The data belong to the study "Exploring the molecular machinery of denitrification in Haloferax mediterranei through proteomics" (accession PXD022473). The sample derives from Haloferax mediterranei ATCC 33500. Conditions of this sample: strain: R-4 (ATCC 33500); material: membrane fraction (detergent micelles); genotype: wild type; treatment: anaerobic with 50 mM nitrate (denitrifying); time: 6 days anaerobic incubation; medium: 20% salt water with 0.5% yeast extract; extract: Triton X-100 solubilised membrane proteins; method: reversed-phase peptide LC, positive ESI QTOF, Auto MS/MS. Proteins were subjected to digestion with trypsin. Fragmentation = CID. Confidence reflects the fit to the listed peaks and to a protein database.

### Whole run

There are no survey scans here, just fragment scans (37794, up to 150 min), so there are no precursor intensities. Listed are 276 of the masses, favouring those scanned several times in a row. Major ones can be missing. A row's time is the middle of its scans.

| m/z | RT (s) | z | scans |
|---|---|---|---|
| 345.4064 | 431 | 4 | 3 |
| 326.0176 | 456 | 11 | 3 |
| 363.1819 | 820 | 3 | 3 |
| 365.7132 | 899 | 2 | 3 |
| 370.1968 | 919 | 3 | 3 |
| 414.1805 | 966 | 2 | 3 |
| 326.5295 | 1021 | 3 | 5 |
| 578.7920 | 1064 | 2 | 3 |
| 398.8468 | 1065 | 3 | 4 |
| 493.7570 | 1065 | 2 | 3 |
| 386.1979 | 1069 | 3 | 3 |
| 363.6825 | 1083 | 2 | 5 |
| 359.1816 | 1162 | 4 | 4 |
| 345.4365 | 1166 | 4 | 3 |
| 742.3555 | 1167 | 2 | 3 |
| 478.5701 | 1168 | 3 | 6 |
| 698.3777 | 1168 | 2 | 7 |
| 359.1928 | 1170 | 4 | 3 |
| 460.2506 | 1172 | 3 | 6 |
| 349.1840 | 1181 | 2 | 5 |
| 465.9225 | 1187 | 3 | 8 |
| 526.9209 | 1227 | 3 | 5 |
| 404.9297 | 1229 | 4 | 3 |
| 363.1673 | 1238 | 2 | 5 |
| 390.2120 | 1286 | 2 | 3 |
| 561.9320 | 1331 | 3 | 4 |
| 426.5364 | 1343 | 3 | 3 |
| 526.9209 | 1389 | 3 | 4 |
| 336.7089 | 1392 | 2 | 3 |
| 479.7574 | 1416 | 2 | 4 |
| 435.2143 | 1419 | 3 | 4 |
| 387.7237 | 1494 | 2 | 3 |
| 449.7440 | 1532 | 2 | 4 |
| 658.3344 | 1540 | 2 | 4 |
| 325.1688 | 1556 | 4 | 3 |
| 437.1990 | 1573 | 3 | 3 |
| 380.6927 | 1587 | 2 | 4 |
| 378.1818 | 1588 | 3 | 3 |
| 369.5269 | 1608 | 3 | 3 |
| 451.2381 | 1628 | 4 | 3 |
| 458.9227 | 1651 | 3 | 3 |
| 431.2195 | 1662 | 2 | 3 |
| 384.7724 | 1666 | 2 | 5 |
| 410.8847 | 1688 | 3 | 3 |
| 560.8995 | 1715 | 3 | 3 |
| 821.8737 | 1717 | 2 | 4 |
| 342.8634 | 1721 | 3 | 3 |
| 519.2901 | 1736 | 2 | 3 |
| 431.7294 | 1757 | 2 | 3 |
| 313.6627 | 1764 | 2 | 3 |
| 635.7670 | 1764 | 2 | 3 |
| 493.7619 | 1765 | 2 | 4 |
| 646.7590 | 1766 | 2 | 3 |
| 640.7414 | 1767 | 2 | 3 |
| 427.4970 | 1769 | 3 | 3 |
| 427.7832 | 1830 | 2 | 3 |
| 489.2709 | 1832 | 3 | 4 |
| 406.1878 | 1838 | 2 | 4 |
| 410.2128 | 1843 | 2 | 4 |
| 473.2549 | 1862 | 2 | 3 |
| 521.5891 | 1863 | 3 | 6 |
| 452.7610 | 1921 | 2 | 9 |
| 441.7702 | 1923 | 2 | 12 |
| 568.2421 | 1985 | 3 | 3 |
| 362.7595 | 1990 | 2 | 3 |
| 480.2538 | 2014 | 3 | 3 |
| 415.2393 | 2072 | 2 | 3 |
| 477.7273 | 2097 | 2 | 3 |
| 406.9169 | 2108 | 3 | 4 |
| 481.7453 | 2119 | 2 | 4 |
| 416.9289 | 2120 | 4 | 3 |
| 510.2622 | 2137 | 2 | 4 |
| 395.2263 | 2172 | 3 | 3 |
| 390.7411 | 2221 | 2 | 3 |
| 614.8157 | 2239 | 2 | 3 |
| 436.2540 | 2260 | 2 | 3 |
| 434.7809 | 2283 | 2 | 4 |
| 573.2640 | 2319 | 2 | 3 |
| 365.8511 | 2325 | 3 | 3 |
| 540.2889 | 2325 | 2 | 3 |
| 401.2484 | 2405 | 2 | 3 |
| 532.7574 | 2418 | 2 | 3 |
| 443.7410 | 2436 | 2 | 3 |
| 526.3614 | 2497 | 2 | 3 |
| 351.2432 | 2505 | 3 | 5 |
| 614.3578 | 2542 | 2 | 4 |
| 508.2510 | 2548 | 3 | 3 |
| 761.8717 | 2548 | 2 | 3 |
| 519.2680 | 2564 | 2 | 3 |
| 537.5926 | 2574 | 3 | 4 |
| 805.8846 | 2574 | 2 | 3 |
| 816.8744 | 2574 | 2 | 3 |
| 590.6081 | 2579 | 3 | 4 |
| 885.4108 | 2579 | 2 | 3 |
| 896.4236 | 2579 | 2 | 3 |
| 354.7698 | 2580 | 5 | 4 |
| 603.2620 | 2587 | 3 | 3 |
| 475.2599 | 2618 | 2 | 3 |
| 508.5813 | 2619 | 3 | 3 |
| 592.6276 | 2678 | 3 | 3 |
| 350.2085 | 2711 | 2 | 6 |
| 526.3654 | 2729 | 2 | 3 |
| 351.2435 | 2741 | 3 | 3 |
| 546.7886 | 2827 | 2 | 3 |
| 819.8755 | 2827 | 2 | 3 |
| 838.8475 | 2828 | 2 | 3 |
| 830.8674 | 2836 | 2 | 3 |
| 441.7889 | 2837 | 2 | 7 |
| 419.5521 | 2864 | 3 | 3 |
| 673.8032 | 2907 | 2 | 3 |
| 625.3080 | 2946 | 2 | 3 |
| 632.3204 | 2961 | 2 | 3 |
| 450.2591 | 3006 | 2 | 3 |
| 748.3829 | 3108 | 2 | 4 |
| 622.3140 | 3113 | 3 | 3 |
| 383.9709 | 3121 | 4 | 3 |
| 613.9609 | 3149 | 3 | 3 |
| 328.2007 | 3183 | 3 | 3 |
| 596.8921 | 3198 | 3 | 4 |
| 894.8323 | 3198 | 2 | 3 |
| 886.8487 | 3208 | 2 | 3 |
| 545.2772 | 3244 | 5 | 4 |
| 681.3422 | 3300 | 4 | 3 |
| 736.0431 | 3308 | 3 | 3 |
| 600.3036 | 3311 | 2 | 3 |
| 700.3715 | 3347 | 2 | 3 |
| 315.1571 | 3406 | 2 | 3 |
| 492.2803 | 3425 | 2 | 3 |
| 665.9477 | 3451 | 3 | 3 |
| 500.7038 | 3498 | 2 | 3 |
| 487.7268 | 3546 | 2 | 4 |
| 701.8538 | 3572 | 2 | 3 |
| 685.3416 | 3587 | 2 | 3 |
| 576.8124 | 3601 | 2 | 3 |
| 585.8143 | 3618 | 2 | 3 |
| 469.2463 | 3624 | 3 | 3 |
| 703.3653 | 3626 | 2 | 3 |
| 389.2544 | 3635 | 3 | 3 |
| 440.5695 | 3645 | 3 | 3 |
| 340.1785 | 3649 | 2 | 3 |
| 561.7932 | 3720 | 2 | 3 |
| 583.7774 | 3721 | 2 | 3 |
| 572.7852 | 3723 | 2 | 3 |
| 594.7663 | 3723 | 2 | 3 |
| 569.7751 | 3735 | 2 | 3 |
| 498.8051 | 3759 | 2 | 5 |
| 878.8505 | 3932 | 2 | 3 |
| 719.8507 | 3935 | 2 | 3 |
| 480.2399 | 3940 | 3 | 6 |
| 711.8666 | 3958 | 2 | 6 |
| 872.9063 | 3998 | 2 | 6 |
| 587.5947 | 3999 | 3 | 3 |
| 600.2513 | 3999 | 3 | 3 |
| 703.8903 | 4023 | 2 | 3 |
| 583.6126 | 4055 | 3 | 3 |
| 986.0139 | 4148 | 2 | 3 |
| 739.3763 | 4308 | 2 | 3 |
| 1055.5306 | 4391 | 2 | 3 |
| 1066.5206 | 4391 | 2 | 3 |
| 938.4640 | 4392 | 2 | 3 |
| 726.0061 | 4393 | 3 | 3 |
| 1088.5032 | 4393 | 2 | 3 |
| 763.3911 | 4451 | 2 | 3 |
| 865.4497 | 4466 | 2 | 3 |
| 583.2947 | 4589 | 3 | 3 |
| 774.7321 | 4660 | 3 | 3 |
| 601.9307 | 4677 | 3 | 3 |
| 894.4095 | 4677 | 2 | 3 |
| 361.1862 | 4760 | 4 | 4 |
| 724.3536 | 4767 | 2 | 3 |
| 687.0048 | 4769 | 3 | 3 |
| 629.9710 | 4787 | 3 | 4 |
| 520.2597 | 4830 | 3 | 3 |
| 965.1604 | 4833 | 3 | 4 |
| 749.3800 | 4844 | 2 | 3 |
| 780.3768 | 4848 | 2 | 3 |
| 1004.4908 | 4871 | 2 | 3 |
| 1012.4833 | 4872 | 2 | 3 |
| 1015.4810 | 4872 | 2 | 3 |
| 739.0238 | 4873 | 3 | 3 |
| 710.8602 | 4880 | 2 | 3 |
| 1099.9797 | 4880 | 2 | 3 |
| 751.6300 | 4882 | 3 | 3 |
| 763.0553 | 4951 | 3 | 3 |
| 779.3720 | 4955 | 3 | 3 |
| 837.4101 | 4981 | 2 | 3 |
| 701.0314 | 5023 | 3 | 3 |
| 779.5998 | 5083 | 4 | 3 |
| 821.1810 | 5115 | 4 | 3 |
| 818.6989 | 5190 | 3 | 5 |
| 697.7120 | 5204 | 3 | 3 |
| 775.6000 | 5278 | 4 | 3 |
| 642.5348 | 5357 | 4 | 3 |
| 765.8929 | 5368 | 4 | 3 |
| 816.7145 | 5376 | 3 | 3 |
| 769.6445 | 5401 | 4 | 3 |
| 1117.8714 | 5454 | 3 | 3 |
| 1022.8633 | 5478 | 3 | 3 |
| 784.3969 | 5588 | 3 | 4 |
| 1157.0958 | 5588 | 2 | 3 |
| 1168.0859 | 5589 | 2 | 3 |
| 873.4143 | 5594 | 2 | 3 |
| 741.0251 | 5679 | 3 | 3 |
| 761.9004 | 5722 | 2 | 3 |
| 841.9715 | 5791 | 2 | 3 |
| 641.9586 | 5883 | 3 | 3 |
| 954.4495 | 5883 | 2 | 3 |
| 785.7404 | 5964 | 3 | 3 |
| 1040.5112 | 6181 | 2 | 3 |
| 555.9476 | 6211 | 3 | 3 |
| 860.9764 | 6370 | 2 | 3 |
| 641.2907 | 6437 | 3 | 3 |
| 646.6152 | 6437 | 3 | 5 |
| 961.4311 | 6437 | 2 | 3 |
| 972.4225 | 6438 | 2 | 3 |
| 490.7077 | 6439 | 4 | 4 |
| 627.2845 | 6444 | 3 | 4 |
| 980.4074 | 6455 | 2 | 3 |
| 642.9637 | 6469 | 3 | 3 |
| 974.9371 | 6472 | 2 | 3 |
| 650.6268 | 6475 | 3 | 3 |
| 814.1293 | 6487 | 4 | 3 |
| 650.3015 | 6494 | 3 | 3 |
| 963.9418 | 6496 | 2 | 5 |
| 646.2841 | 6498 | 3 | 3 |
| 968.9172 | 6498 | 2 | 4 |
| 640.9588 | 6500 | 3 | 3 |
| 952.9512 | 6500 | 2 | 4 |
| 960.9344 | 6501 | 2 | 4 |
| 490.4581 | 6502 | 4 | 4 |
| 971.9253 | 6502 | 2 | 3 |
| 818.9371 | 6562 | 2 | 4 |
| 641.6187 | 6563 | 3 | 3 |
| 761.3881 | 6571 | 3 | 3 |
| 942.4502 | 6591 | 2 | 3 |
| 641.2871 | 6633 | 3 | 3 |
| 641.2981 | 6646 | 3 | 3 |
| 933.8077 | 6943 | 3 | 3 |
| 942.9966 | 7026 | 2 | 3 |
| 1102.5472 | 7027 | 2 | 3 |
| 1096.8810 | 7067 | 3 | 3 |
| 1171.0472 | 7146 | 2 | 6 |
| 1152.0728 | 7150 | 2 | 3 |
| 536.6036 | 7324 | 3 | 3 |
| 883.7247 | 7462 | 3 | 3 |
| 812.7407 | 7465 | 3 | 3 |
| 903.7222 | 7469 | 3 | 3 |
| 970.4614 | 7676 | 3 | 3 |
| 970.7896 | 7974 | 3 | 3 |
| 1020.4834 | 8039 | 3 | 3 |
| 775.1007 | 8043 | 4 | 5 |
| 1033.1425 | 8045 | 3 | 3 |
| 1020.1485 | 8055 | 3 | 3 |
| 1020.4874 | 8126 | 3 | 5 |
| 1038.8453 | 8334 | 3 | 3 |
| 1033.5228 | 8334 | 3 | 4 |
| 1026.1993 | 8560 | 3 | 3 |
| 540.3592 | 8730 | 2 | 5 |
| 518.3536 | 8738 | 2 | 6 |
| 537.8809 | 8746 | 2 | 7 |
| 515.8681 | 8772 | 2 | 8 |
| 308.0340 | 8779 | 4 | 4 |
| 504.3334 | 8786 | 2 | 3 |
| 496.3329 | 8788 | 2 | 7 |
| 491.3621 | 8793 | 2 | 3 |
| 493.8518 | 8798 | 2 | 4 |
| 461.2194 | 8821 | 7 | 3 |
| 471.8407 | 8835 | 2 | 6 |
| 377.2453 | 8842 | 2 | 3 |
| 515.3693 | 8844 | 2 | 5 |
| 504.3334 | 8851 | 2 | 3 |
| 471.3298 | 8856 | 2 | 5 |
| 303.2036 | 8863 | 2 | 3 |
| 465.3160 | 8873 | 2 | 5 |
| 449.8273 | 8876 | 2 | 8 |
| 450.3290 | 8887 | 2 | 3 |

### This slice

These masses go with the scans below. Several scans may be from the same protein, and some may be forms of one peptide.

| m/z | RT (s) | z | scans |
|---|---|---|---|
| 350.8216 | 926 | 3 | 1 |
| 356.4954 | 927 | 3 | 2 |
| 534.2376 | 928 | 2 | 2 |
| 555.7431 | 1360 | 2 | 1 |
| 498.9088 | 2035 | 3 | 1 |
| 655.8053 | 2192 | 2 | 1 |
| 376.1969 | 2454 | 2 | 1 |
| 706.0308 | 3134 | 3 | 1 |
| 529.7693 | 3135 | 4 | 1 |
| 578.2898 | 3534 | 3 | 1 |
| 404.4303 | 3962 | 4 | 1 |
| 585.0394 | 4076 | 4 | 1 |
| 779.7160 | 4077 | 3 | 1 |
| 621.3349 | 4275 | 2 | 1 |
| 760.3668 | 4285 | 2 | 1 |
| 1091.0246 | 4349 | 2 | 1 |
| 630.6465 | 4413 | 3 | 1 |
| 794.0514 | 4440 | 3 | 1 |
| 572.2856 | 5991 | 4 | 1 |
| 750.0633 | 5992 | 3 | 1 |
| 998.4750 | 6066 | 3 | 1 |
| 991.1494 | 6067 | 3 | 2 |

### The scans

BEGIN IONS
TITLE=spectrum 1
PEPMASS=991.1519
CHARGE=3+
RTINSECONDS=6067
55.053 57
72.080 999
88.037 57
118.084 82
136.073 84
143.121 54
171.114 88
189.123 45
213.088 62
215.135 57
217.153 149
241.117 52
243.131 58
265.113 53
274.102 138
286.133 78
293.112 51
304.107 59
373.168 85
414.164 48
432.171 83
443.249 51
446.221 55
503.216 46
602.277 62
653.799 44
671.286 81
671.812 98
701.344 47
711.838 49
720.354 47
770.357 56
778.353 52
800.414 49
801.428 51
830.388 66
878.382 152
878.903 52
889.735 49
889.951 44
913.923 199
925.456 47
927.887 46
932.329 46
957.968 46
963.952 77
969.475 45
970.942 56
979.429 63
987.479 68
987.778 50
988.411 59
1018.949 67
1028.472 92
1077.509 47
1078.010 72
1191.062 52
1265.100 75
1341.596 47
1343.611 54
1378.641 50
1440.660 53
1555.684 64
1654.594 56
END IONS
Leading candidate: EYVPHWLETEGVDAEAVEVVQTSDAVV 90%
Protein: Uncharacterized protein (HFX_0661, I3R2C5)
Peaks accounted for: immonium V at 72.080, b16 2+ at 913.923, b15 2+ at 878.382, y2 at 217.153, int(SDA) at 274.102, int(AV) at 171.114, int(SDAV) at 373.168, immonium Y at 136.073, int(QTSD) at 432.171, y1 at 118.084, b19 2+ 13C at 1078.010, b18-H2O 2+ at 1018.949, b13 at 1555.684, int(LE) at 243.131, immonium D at 88.037, a2 at 265.113, b12 at 1440.660, b13 2+ at 778.353, b21 2+ at 1191.062, b2 at 293.112, b12-H2O 2+ at 711.838, y8-H2O at 800.414, b19 2+ at 1077.509, b7 at 925.456, y7-H2O at 701.344, b11 at 1341.596

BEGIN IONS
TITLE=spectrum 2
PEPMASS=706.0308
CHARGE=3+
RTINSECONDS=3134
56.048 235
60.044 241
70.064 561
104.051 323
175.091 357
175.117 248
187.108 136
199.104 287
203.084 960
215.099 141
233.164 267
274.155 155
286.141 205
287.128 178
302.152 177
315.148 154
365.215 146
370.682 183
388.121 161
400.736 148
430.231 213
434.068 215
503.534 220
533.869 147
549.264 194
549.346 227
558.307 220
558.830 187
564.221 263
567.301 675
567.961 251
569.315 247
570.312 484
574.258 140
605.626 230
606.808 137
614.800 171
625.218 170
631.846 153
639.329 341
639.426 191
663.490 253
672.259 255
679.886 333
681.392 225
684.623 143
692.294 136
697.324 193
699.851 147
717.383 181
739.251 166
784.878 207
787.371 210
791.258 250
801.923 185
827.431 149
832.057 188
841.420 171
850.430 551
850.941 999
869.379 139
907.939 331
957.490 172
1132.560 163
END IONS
Leading candidate: MAVDPEDKDYLNVRPTPR 90%
Protein: SpoOM family protein (HFX_5285, I3RA56)
Peaks accounted for: b2 at 203.084, immonium P at 70.064, y14 2+ at 850.430, a2 at 175.091, y11 2+ at 679.886, y15 2+ at 907.939, immonium M at 104.051, y1 at 175.117, int(AVD) at 286.141, y13 2+ at 801.923, b3 at 302.152, y16 2+ at 957.490, y14-H2O 2+ at 841.420, a3 at 274.155, b8-NH3 at 869.379

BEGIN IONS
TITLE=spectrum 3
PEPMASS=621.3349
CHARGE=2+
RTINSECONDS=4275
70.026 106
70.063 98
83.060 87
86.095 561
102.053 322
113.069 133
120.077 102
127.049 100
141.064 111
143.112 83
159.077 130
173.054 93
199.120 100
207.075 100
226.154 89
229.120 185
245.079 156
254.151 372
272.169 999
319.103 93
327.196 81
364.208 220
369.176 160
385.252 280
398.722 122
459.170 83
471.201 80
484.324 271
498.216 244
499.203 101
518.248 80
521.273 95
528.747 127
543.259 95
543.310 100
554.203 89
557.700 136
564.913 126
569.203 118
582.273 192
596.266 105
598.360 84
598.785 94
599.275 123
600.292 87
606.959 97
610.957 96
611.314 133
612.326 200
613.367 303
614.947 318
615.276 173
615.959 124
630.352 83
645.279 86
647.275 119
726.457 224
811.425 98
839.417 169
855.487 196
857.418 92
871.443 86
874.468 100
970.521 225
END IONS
Leading candidate: GTLDELEVIPR 90%
Protein: SpoOM family protein (HFX_5285, I3RA56)
Peaks accounted for: y2 at 272.169, immonium L/I at 86.095, b3-H2O at 254.151, y5 at 613.367, y3 at 385.252, y4 at 484.324, b5-H2O at 498.216, b9 at 970.521, y6 at 726.457, p-H2O 2+ at 612.326, y7 at 855.487, int(LD) at 229.120, b8-H2O at 839.417, b4-H2O at 369.176, int(DE) at 245.079, b6-H2O at 611.314, b2 at 159.077, b2-H2O at 141.064, immonium P at 70.063, b8 at 857.418

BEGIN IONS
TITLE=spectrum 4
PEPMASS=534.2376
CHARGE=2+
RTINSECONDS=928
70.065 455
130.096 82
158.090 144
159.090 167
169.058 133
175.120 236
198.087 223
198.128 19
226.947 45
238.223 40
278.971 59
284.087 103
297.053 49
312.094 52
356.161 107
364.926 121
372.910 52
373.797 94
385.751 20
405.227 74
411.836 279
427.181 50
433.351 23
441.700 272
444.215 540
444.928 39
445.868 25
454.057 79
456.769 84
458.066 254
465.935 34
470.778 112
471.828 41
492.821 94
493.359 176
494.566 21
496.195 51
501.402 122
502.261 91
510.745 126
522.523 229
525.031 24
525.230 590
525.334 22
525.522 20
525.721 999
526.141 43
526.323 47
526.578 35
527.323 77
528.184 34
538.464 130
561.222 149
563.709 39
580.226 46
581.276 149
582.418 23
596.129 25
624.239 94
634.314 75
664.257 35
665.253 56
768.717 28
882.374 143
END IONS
Leading candidate: QGDWHGPDR 85%
Protein: Uncharacterized protein (HFX_0661, I3R2C5)
Peaks accounted for: p-NH3 2+ at 525.721, p-H2O 2+ at 525.230, y4 at 444.215, immonium P at 70.065, y7 2+ at 441.700, y1 at 175.120, immonium W at 159.090, y5 at 581.276, a2 at 158.090, y7 at 882.374, b2-NH3 at 169.058, b3-NH3 at 284.087, b5 at 624.239, int(GDWH) at 496.195, b6-NH3 at 664.257

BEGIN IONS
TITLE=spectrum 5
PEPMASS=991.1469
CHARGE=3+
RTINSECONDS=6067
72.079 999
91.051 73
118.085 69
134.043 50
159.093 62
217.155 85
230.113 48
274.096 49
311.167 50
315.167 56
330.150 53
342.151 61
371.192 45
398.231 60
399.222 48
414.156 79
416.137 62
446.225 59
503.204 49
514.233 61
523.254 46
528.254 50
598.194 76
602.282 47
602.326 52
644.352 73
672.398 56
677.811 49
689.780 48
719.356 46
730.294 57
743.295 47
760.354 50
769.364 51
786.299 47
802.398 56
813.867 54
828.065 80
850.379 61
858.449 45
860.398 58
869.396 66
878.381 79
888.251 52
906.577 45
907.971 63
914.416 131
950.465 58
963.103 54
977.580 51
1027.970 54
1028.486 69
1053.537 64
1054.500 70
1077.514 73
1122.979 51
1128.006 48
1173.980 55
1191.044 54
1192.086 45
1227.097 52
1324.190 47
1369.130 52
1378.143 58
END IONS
Same precursor as scan 1 and at about the same time. The peaks in common include scan 1's b15 2+, b19 2+, y1 and y2.
Leading candidate: EYVPHWLETEGVDAEAVEVVQTSDAVV 90%
Protein: Uncharacterized protein (HFX_0661, I3R2C5)
Peaks accounted for: immonium V at 72.079, y2 at 217.155, b15 2+ at 878.381, b19 2+ at 1077.514, b8 at 1054.500, y1 at 118.085, b15-H2O 2+ at 869.396, immonium W at 159.093, b25 2+ at 1378.143, b14 2+ at 813.867, b18 2+ at 1027.970, b25-H2O 2+ at 1369.130, b13-H2O 2+ at 769.364, int(AVEV) at 399.222, y7 at 719.356, int(AEAV) at 371.192

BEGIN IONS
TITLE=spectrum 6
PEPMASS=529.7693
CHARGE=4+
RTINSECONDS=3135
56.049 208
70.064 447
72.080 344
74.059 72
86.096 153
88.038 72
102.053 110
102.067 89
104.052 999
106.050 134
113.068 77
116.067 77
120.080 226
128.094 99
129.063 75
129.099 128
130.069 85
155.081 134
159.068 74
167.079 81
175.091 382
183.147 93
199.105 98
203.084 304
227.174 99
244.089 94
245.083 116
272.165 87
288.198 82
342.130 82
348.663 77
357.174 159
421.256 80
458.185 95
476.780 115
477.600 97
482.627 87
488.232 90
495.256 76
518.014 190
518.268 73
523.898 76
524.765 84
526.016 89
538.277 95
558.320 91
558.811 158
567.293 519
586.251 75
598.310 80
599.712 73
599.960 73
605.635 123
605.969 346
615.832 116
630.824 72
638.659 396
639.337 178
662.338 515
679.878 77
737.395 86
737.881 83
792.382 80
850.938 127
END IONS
Leading candidate: MAVDPEDKDYLNVRPTPR 99%
Protein: SpoOM family protein (HFX_5285, I3RA56)
Peaks accounted for: immonium M at 104.052, y14 3+ at 567.293, y17 3+ at 662.338, immonium P at 70.064, y16 3+ at 638.659, a2 at 175.091, immonium V at 72.080, b2 at 203.084, immonium L/I at 86.096, y15 3+ at 605.635, y10 2+ at 615.832, y8 2+ at 476.780, int(PT) at 199.105, y9 2+ at 558.320, y12 2+ at 737.395, int(DPE) at 342.130, y11 2+ at 679.878, immonium D at 88.038, immonium T at 74.059

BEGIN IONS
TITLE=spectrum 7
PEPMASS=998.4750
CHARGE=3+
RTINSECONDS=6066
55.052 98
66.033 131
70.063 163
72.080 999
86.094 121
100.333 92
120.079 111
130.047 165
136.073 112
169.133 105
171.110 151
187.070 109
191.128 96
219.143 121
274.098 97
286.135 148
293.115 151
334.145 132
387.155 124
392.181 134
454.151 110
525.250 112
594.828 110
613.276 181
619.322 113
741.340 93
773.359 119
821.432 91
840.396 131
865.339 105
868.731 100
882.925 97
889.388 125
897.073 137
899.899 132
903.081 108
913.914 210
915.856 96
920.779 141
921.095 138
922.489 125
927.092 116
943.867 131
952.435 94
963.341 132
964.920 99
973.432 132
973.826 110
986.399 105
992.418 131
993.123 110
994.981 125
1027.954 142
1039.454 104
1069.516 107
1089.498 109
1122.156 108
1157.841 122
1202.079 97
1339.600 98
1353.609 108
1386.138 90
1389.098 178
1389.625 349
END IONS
Leading candidate: EYVPHWLETEGVDAEAVEVVQTSDAVV plus a sodium ion in place of a proton (+21.982 Da), site not determined 40%
Protein: Uncharacterized protein (HFX_0661, I3R2C5), if the peptide is right
Peaks accounted for: immonium V at 72.080, b16 2+ at 913.914, y6 at 613.276, immonium P at 70.063, b2 at 293.115, b18 2+ at 1027.954, b3 at 392.181, y8 at 840.396, immonium L/I at 86.094, immonium Y at 136.073, int(QTSD(+21.98)) at 454.151, b24 2+ at 1353.609, y7 at 741.340

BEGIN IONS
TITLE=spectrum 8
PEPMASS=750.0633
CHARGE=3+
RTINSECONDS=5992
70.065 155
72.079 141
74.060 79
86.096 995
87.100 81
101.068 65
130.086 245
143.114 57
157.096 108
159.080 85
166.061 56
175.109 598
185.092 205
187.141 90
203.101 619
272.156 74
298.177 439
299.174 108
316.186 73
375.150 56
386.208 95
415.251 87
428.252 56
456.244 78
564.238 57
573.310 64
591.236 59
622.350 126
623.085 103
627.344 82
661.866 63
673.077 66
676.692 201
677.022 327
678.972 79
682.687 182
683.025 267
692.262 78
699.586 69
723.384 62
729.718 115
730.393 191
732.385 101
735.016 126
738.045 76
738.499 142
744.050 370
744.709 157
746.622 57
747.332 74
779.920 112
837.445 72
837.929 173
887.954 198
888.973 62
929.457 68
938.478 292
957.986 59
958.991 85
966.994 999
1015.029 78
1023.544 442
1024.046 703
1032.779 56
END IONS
Leading candidate: TTIGTTDVSEVRDELETLIR 90%
Protein: SpoOM family protein (HFX_5285, I3RA56)
Peaks accounted for: y17 2+ at 966.994, immonium L/I at 86.096, y18 2+ 13C at 1024.046, b2 at 203.101, a2 at 175.109, y18 2+ at 1023.544, b3-H2O at 298.177, p-H2O 3+ at 744.050, y16 2+ at 938.478, y18 3+ 13C at 683.025, b2-H2O at 185.092, y15 2+ at 887.954, y12 2+ at 730.393, y18 3+ at 682.687, immonium V at 72.079, y10 2+ at 622.350, y13 2+ at 779.920, immonium L/I 13C at 87.100, a1 at 74.060, y18-NH3 2+ at 1015.029, b5-H2O at 456.244, b3 at 316.186, y14 2+ at 837.445, y17-H2O 2+ at 957.986, int(GTTD) at 375.150, y7-H2O 2+ at 428.252

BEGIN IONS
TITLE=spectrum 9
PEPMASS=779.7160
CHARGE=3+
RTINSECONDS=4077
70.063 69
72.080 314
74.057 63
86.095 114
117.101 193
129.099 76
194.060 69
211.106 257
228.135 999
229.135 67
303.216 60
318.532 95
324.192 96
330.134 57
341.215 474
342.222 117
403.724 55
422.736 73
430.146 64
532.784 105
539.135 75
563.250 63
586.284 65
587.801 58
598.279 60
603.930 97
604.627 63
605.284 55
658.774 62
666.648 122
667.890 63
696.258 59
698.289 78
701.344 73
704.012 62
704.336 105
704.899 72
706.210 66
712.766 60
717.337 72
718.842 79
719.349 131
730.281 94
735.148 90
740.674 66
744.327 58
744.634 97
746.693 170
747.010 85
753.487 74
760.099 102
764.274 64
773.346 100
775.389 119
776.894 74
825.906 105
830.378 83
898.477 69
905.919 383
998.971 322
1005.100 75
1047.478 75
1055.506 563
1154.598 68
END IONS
Leading candidate: VQLWC(+57.02)TIGAEDEREAFEKR 90%
Protein: Uncharacterized protein (HFX_0661, I3R2C5)
Peaks accounted for: b2 at 228.135, y17 2+ at 1055.506, b3 at 341.215, y15 2+ at 905.919, y16 2+ at 998.971, immonium V at 72.080, b2-NH3 at 211.106, y18 3+ at 746.693, y12 2+ 13C at 719.349, y13 2+ at 775.389, immonium L/I at 86.095, y14 2+ at 825.906, y8 2+ at 532.784, b3-NH3 at 324.192, y12 2+ at 718.842, y17 3+ at 704.012, y2 at 303.216

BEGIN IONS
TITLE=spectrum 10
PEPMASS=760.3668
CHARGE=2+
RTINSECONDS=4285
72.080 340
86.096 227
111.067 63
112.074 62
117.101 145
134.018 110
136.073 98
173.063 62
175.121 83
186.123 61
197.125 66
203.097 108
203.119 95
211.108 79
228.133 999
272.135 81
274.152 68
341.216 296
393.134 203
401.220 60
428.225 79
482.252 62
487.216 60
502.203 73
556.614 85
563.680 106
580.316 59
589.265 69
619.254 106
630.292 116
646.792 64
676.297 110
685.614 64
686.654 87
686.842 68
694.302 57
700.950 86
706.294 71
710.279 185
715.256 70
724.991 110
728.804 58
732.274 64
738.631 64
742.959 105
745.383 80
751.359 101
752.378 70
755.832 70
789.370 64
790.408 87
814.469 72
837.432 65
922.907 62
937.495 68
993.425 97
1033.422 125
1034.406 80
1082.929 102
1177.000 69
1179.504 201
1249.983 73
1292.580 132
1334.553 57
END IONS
Compared with scan 9, this peptide measures about 817.41 Da lighter. Recurring here: scan 9's b2 and b3. Moved by the same mass, divided by the ion's charge: that scan's y17 2+ to 646.792 (y11 2+ here).
Leading candidate: VQLWCTIGAEDER 99%
Protein: Uncharacterized protein (HFX_0661, I3R2C5)
Peaks accounted for: b2 at 228.133, immonium V at 72.080, b3 at 341.216, immonium L/I at 86.096, y10 at 1179.504, y11 at 1292.580, b5 at 630.292, y6 at 676.297, y5 at 619.254, p-H2O 2+ at 751.359, y9 at 993.425, y1 at 175.121, b2-NH3 at 211.108, int(QLW) at 428.225, y11 2+ at 646.792, y7 at 789.370

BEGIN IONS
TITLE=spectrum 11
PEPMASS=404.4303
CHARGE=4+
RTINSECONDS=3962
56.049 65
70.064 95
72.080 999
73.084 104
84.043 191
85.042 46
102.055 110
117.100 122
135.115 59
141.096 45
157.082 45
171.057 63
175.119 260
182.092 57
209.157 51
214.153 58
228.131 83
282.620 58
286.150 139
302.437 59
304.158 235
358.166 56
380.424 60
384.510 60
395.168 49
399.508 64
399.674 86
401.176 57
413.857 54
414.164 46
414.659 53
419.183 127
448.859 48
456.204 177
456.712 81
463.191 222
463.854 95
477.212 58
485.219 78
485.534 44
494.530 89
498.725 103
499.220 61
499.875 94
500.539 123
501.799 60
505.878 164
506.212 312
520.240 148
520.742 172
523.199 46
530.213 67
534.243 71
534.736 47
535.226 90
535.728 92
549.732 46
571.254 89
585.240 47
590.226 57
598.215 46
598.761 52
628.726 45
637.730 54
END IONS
Leading candidate: VQLWC(+57.02)TIGAEDER and a calcium ion in place of two protons (+37.947 Da), position not fixed by the fragments 90%
Protein: Uncharacterized protein (HFX_0661, I3R2C5)
Peaks accounted for: immonium V at 72.080, y1 at 175.119, y2 at 304.158, immonium E-H2O at 84.043, y2-H2O at 286.150, y3 at 419.183, immonium V 13C at 73.084, b2 at 228.131, y3-H2O at 401.176, y10 2+ at 637.730, y7 2+ at 414.164, y10-H2O 2+ at 628.726

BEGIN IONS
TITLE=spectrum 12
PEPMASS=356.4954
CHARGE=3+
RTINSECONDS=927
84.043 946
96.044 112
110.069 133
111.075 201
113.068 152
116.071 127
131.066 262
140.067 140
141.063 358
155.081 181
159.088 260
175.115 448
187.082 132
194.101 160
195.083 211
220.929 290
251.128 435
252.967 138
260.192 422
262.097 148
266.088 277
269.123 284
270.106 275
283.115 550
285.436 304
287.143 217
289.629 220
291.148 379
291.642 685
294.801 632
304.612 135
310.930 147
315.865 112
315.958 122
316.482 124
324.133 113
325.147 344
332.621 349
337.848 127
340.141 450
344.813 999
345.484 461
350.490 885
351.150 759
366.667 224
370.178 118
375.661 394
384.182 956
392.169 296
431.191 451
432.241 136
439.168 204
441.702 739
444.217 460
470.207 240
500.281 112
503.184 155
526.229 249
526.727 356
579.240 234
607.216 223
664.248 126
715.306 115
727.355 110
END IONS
Leading candidate: QGDWHGPDR 99%
Protein: Uncharacterized protein (HFX_0661, I3R2C5)
Peaks accounted for: y6 2+ at 384.182, immonium Q-NH3 at 84.043, p-H2O 3+ at 350.490, y7 2+ at 441.702, y7 3+ at 294.801, y4 at 444.217, y5 2+ at 291.148, int(GPD) at 270.106, y8 2+ at 470.207, b5-NH3 at 607.216, y3 2+ at 194.101, immonium H at 110.069, b6-NH3 at 664.248, y3-NH3 at 370.178

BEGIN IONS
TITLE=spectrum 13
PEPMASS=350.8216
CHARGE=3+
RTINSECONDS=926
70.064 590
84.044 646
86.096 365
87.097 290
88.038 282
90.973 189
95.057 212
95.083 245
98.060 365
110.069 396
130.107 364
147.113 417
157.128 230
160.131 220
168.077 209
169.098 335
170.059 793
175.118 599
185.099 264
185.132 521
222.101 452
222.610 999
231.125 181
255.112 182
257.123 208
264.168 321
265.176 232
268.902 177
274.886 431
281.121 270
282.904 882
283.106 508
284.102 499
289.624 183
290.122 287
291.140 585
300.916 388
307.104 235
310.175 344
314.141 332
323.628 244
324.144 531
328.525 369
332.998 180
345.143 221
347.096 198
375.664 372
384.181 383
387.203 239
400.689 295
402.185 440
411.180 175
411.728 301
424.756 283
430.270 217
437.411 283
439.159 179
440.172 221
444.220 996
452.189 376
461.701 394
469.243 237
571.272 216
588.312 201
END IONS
Against scan 12, this peptide measures about 17.02 Da lighter. Recurring here: scan 12's y4, y5 2+ and y6 2+.
Leading candidate: (-17.03)-QGDWHGPDR 90%
Protein: Uncharacterized protein (HFX_0661, I3R2C5)
Peaks accounted for: y4 2+ at 222.610, y4 at 444.220, a1 at 84.044, y1 at 175.118, immonium P at 70.064, y5 2+ at 291.140, immonium H at 110.069, y8-NH3 2+ at 461.701, y6 2+ at 384.181, y6-NH3 2+ at 375.664, immonium D at 88.038, y3-H2O 2+ at 185.099, b6-H2O 2+ at 323.628, y3 at 387.203, p-NH3 3+ at 345.143

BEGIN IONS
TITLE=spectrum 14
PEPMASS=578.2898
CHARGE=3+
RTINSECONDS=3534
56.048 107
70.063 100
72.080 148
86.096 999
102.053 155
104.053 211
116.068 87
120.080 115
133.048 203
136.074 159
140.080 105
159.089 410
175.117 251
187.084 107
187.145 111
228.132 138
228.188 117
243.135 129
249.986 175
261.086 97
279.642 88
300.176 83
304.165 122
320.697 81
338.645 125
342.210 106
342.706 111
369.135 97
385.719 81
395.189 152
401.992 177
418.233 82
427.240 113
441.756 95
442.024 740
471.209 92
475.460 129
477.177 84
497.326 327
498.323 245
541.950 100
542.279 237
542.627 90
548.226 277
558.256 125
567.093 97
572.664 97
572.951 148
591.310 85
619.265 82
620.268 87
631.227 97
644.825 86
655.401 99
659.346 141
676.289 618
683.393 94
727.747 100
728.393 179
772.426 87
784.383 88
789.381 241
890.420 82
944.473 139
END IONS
Against scan 10, this peptide measures about 213.13 Da heavier. Recurring here: scan 10's y1, y5, y6 and y7.
Leading candidate: RVQLWC(+57.02)TIGAEDER 99%
Protein: Uncharacterized protein (HFX_0661, I3R2C5)
Peaks accounted for: immonium L/I at 86.096, y6 at 676.289, immonium W at 159.089, b4 at 497.326, y4 at 548.226, y1 at 175.117, y7 at 789.381, immonium E at 102.053, y7 2+ at 395.189, immonium V at 72.080, b7 at 944.473, y6 2+ at 338.645, y2 at 304.165, b2-NH3 2+ at 120.080, a5 at 655.401, b5 at 683.393, y5 at 619.265, y8 at 890.420

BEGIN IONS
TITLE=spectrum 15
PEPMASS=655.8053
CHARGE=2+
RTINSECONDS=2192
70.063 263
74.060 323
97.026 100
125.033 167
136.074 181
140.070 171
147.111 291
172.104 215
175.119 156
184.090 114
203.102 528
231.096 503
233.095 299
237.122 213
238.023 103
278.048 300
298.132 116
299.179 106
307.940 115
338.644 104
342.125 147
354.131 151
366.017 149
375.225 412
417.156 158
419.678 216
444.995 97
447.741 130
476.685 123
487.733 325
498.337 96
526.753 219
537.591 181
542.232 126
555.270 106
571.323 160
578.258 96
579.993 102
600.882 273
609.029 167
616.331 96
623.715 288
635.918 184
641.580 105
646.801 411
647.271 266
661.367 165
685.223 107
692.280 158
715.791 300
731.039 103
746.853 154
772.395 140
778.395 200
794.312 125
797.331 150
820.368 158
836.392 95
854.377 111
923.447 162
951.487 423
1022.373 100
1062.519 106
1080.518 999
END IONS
Leading candidate: TEEGYQEVDIK 90%
Protein: SpoOM family protein (HFX_5285, I3RA56)
Peaks accounted for: y9 at 1080.518, a2 at 203.102, b2 at 231.096, y8 at 951.487, y3 at 375.225, p-H2O 2+ at 646.801, a1 at 74.060, y1 at 147.111, immonium Y at 136.074, b4 at 417.156, b3-H2O at 342.125, y9-H2O at 1062.519

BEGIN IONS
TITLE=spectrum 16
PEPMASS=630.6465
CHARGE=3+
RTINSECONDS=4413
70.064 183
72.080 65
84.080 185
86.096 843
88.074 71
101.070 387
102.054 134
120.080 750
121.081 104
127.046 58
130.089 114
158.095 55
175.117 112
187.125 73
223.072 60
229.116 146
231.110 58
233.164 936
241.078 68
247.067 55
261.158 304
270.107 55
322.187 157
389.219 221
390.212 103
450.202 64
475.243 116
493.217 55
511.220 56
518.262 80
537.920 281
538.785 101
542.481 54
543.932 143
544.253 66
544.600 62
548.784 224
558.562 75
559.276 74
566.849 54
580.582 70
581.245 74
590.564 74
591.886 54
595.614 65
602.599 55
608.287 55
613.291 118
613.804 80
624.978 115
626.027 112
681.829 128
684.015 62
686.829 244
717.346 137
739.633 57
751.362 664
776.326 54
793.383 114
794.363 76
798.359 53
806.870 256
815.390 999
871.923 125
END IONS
Leading candidate: FIQEFEFRPTSGEFR 99%
Protein: SpoOM family protein (HFX_5285, I3RA56)
Peaks accounted for: y13 2+ at 815.390, a2 at 233.164, immonium L/I at 86.096, immonium F at 120.080, y12 2+ at 751.362, immonium Q at 101.070, b2 at 261.158, y13-NH3 2+ at 806.870, y11 2+ at 686.829, y9 2+ at 548.784, b3 at 389.219, immonium P at 70.064, y2 at 322.187, immonium E at 102.054, y14 2+ at 871.923, y10 2+ at 613.291, y8 2+ at 475.243, p-NH3 3+ at 624.978, y7 at 793.383, y1 at 175.117, b4 at 518.262, b6 at 794.363, y1-NH3 at 158.095

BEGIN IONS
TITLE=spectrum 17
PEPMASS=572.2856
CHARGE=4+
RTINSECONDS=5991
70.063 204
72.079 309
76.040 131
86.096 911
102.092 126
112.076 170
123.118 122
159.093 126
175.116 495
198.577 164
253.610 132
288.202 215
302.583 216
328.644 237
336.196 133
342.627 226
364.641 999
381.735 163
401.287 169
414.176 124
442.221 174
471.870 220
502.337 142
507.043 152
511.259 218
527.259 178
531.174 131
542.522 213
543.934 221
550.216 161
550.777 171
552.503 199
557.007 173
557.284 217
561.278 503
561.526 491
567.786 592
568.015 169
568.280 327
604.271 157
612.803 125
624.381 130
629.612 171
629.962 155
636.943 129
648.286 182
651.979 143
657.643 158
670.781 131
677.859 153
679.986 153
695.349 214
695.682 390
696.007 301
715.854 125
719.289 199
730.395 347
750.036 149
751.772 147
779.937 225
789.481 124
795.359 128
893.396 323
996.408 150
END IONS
Leading candidate: TTIGTTDVSEVRDELETLIR with a calcium ion in place of two protons (+37.947 Da) (unlocalised) 40%
Protein: SpoOM family protein (HFX_5285, I3RA56), if the peptide is right
Peaks accounted for: immonium L/I at 86.096, p-H2O 4+ at 567.786, y1 at 175.116, y18 3+ 13C at 695.682, y12 2+ at 730.395, immonium V at 72.079, y13 2+ at 779.937, b6-H2O at 557.284, y2 at 288.202, y18 3+ at 695.349, y3 at 401.287, y17 3+ at 657.643, y11-H2O 2+ at 677.859, y4 at 502.337

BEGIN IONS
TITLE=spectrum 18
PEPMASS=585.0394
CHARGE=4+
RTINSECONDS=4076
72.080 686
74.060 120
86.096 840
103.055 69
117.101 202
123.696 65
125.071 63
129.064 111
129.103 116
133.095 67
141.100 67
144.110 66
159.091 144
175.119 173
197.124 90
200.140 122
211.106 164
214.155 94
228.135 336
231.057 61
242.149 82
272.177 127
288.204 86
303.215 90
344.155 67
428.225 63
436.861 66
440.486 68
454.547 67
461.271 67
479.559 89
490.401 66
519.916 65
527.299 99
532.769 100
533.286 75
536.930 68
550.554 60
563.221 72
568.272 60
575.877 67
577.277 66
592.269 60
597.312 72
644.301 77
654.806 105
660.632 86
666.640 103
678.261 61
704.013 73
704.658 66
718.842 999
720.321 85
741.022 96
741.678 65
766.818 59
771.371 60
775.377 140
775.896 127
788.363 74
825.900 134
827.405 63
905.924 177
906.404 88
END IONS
The same neutral mass as scan 9, at another charge and at about the same time. The peaks in common include scan 9's b2, y2, y12 2+, y13 2+, y14 2+, y15 2+ and y17 3+.
Leading candidate: VQLWC(+57.02)TIGAEDEREAFEKR 99%
Protein: Uncharacterized protein (HFX_0661, I3R2C5)
Peaks accounted for: y12 2+ at 718.842, immonium L/I at 86.096, immonium V at 72.080, b2 at 228.135, y15 2+ at 905.924, y1 at 175.119, b2-NH3 at 211.106, immonium W at 159.091, y13 2+ at 775.377, y14 2+ at 825.900, a2 at 200.140, immonium T at 74.060, int(GA) at 129.064, y10 2+ at 654.806, y8 2+ at 532.769, b4 at 527.299, int(QL-CO) at 214.155, y2 at 303.215, y12 3+ at 479.559, int(QL) at 242.149, b6 at 788.363, y17 3+ at 704.013, int(QLW) at 428.225, b13-NH3 2+ at 771.371

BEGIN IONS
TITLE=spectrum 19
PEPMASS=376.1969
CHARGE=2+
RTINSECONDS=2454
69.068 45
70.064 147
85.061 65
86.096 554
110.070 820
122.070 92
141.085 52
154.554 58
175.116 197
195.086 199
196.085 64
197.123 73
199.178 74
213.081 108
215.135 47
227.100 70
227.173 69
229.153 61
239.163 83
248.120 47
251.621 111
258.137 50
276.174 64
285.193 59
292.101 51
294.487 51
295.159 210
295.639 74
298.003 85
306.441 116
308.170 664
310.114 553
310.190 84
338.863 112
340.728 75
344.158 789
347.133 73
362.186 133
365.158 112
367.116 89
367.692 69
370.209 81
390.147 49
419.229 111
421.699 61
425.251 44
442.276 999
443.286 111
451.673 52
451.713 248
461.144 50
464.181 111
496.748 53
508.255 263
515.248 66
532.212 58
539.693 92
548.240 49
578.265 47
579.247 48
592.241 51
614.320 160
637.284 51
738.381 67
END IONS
Leading candidate: HGDPGIR 90%
Protein: Uncharacterized protein (HFX_0661, I3R2C5)
Peaks accounted for: y4 at 442.276, immonium H at 110.070, immonium L/I at 86.096, b3 at 310.114, b2 at 195.086, y1 at 175.116, y6 at 614.320, immonium P at 70.064, b5 at 464.181, b3-H2O at 292.101, y4-NH3 at 425.251

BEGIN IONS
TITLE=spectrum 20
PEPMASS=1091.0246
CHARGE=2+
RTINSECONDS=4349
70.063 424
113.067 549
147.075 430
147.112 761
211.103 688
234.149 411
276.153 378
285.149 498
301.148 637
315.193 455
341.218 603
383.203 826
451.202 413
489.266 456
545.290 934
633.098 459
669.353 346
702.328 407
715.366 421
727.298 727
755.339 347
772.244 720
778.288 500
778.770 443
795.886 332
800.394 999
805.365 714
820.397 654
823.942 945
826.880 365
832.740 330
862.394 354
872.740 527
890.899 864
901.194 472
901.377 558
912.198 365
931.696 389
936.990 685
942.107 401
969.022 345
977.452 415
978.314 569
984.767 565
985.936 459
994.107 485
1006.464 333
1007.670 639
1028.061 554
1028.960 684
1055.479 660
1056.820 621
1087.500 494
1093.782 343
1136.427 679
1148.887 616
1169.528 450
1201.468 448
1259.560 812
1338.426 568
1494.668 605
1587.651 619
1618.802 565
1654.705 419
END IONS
Leading candidate: VQLWC(+57.02)TIGAEDEREAFEK 90%
Protein: Uncharacterized protein (HFX_0661, I3R2C5)
Peaks accounted for: y1 at 147.112, b3 at 341.218, y16 2+ at 977.452, y2 at 276.153

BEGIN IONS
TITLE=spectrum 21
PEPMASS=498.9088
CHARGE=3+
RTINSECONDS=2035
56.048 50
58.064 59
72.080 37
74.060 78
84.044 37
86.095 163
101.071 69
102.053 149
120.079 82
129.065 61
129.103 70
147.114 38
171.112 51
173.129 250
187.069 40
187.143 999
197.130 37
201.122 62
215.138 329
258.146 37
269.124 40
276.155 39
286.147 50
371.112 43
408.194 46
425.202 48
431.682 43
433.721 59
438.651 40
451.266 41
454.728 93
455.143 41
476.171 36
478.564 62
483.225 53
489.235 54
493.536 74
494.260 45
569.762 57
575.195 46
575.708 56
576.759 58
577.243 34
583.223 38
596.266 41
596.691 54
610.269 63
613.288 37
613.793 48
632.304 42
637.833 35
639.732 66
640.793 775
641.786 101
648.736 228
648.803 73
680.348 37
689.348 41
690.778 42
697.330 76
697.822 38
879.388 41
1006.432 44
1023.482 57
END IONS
Leading candidate: TIGAEDEREAFEK 99%
Protein: Uncharacterized protein (HFX_0661, I3R2C5)
Peaks accounted for: a2 at 187.143, y11 2+ at 640.793, b2 at 215.138, immonium L/I at 86.095, immonium E at 102.053, y7 2+ at 454.728, immonium F at 120.079, y1 2+ at 74.060, y12 2+ at 697.330, y1-H2O at 129.103, int(GA-CO) at 101.071, int(GA) at 129.065, y9 2+ at 576.759, y8 at 1023.482, int(IG) at 171.112, y4 at 494.260, y8-NH3 at 1006.432, y2 at 276.155, y1 at 147.114, immonium E-H2O at 84.044, b2-H2O at 197.130, y2-H2O at 258.146

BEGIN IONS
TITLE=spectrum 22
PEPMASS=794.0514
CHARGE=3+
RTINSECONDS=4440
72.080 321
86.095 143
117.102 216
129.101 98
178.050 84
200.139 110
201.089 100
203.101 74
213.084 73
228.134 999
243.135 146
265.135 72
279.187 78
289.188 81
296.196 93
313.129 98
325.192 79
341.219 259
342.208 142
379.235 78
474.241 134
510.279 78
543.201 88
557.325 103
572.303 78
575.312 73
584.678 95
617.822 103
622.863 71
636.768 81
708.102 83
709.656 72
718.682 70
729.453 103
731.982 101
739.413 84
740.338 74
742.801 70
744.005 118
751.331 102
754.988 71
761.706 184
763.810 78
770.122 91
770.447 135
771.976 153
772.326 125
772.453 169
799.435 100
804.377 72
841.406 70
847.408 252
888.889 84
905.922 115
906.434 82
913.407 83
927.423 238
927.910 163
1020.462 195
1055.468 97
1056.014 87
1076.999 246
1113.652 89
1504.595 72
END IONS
Leading candidate: VQLWC(+57.02)TIGAEDEREAFEK(+43.01)R 30%
Protein: Uncharacterized protein (HFX_0661, I3R2C5), if the peptide is right
Peaks accounted for: b2 at 228.134, immonium V at 72.080, b3 at 341.219, y14 2+ at 847.408, y17 2+ at 1076.999, y15 2+ at 927.423, y16 2+ at 1020.462, immonium L/I at 86.095, a2 at 200.139, b4-NH3 at 510.279, y12 2+ at 740.338

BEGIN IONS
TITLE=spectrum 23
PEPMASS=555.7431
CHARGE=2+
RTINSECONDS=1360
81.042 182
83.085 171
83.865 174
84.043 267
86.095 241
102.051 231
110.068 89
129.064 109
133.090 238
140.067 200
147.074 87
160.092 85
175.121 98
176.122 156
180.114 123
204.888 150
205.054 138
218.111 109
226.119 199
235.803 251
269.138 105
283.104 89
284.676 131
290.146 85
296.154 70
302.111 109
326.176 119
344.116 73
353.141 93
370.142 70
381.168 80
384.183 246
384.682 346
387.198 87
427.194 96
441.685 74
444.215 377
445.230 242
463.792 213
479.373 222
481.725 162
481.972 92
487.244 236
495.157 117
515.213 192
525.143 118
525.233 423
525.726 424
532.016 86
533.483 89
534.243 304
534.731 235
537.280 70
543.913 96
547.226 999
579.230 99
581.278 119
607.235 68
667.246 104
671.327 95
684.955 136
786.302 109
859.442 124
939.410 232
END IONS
Against scan 4, this peptide measures about 43.01 Da heavier. The peaks in common include scan 4's y1, y4 and y5. Moved by the same mass: that scan's b5 to 667.246.
Leading candidate: (+43.01)-QGDWHGPDR 90%
Protein: Uncharacterized protein (HFX_0661, I3R2C5)
Peaks accounted for: p-NH3 2+ at 547.226, y4 at 444.215, y6 2+ at 384.183, y8 at 939.410, y5 at 581.278, b5 at 667.246, y1 at 175.121, y4-NH3 at 427.194, y3 at 387.198, y2 at 290.146, int(WHG) at 381.168, b3 at 344.116

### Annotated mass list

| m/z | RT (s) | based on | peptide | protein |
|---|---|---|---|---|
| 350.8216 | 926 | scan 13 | (-17.03)-QGDWHGPDR | Uncharacterized protein (I3R2C5) |
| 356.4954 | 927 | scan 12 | QGDWHGPDR | Uncharacterized protein (I3R2C5) |
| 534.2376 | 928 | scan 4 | QGDWHGPDR | Uncharacterized protein (I3R2C5) |
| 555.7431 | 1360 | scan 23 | (+43.01)-QGDWHGPDR | Uncharacterized protein (I3R2C5) |
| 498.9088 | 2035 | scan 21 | TIGAEDEREAFEK | Uncharacterized protein (I3R2C5) |
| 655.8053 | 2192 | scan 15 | TEEGYQEVDIK | SpoOM family protein (I3RA56) |
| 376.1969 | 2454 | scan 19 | HGDPGIR | Uncharacterized protein (I3R2C5) |
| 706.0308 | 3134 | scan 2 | MAVDPEDKDYLNVRPTPR | SpoOM family protein (I3RA56) |
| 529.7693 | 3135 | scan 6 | MAVDPEDKDYLNVRPTPR | SpoOM family protein (I3RA56) |
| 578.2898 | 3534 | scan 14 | RVQLWC(+57.02)TIGAEDER | Uncharacterized protein (I3R2C5) |
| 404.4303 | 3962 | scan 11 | VQLWC(+57.02)TIGAEDER with a calcium ion in place of two protons (+37.947 Da) (unlocalised) | Uncharacterized protein (I3R2C5) |
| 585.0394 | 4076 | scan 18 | VQLWC(+57.02)TIGAEDEREAFEKR | Uncharacterized protein (I3R2C5) |
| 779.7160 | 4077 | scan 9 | VQLWC(+57.02)TIGAEDEREAFEKR | Uncharacterized protein (I3R2C5) |
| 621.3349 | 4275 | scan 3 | GTLDELEVIPR | SpoOM family protein (I3RA56) |
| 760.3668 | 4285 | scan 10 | VQLWCTIGAEDER | Uncharacterized protein (I3R2C5) |
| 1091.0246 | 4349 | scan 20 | VQLWC(+57.02)TIGAEDEREAFEK | Uncharacterized protein (I3R2C5) |
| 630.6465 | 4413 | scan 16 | FIQEFEFRPTSGEFR | SpoOM family protein (I3RA56) |
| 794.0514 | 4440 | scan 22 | VQLWC(+57.02)TIGAEDEREAFEK(+43.01)R (only a guess) | Uncharacterized protein (I3R2C5), if the peptide is right |
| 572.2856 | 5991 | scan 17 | TTIGTTDVSEVRDELETLIR and a calcium ion in place of two protons (+37.947 Da), position not fixed by the fragments (only a guess) | SpoOM family protein (I3RA56), if the peptide is right |
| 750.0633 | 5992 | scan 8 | TTIGTTDVSEVRDELETLIR | SpoOM family protein (I3RA56) |
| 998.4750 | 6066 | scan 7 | EYVPHWLETEGVDAEAVEVVQTSDAVV with a sodium ion in place of a proton (+21.982 Da) (unlocalised) (only a guess) | Uncharacterized protein (I3R2C5), if the peptide is right |
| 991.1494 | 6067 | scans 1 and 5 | EYVPHWLETEGVDAEAVEVVQTSDAVV | Uncharacterized protein (I3R2C5) |

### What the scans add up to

- Scans 1, 4, 5, 9, 10, 11, 12, 13, 14, 18, 19, 20, 21 and 23: 8 peptides of Uncharacterized protein (HFX_0661, I3R2C5). These scans cover residues 7-13 and 33-87 of its 87 residues. Scans 7 and 22 may belong here too.
- Scans 2, 3, 6, 8, 15 and 16: 5 peptides of SpoOM family protein (HFX_5285, I3RA56). These scans cover residues 58-68, 115-132, 166-191 and 223-242 of its 245 residues. Scan 17 may belong here too.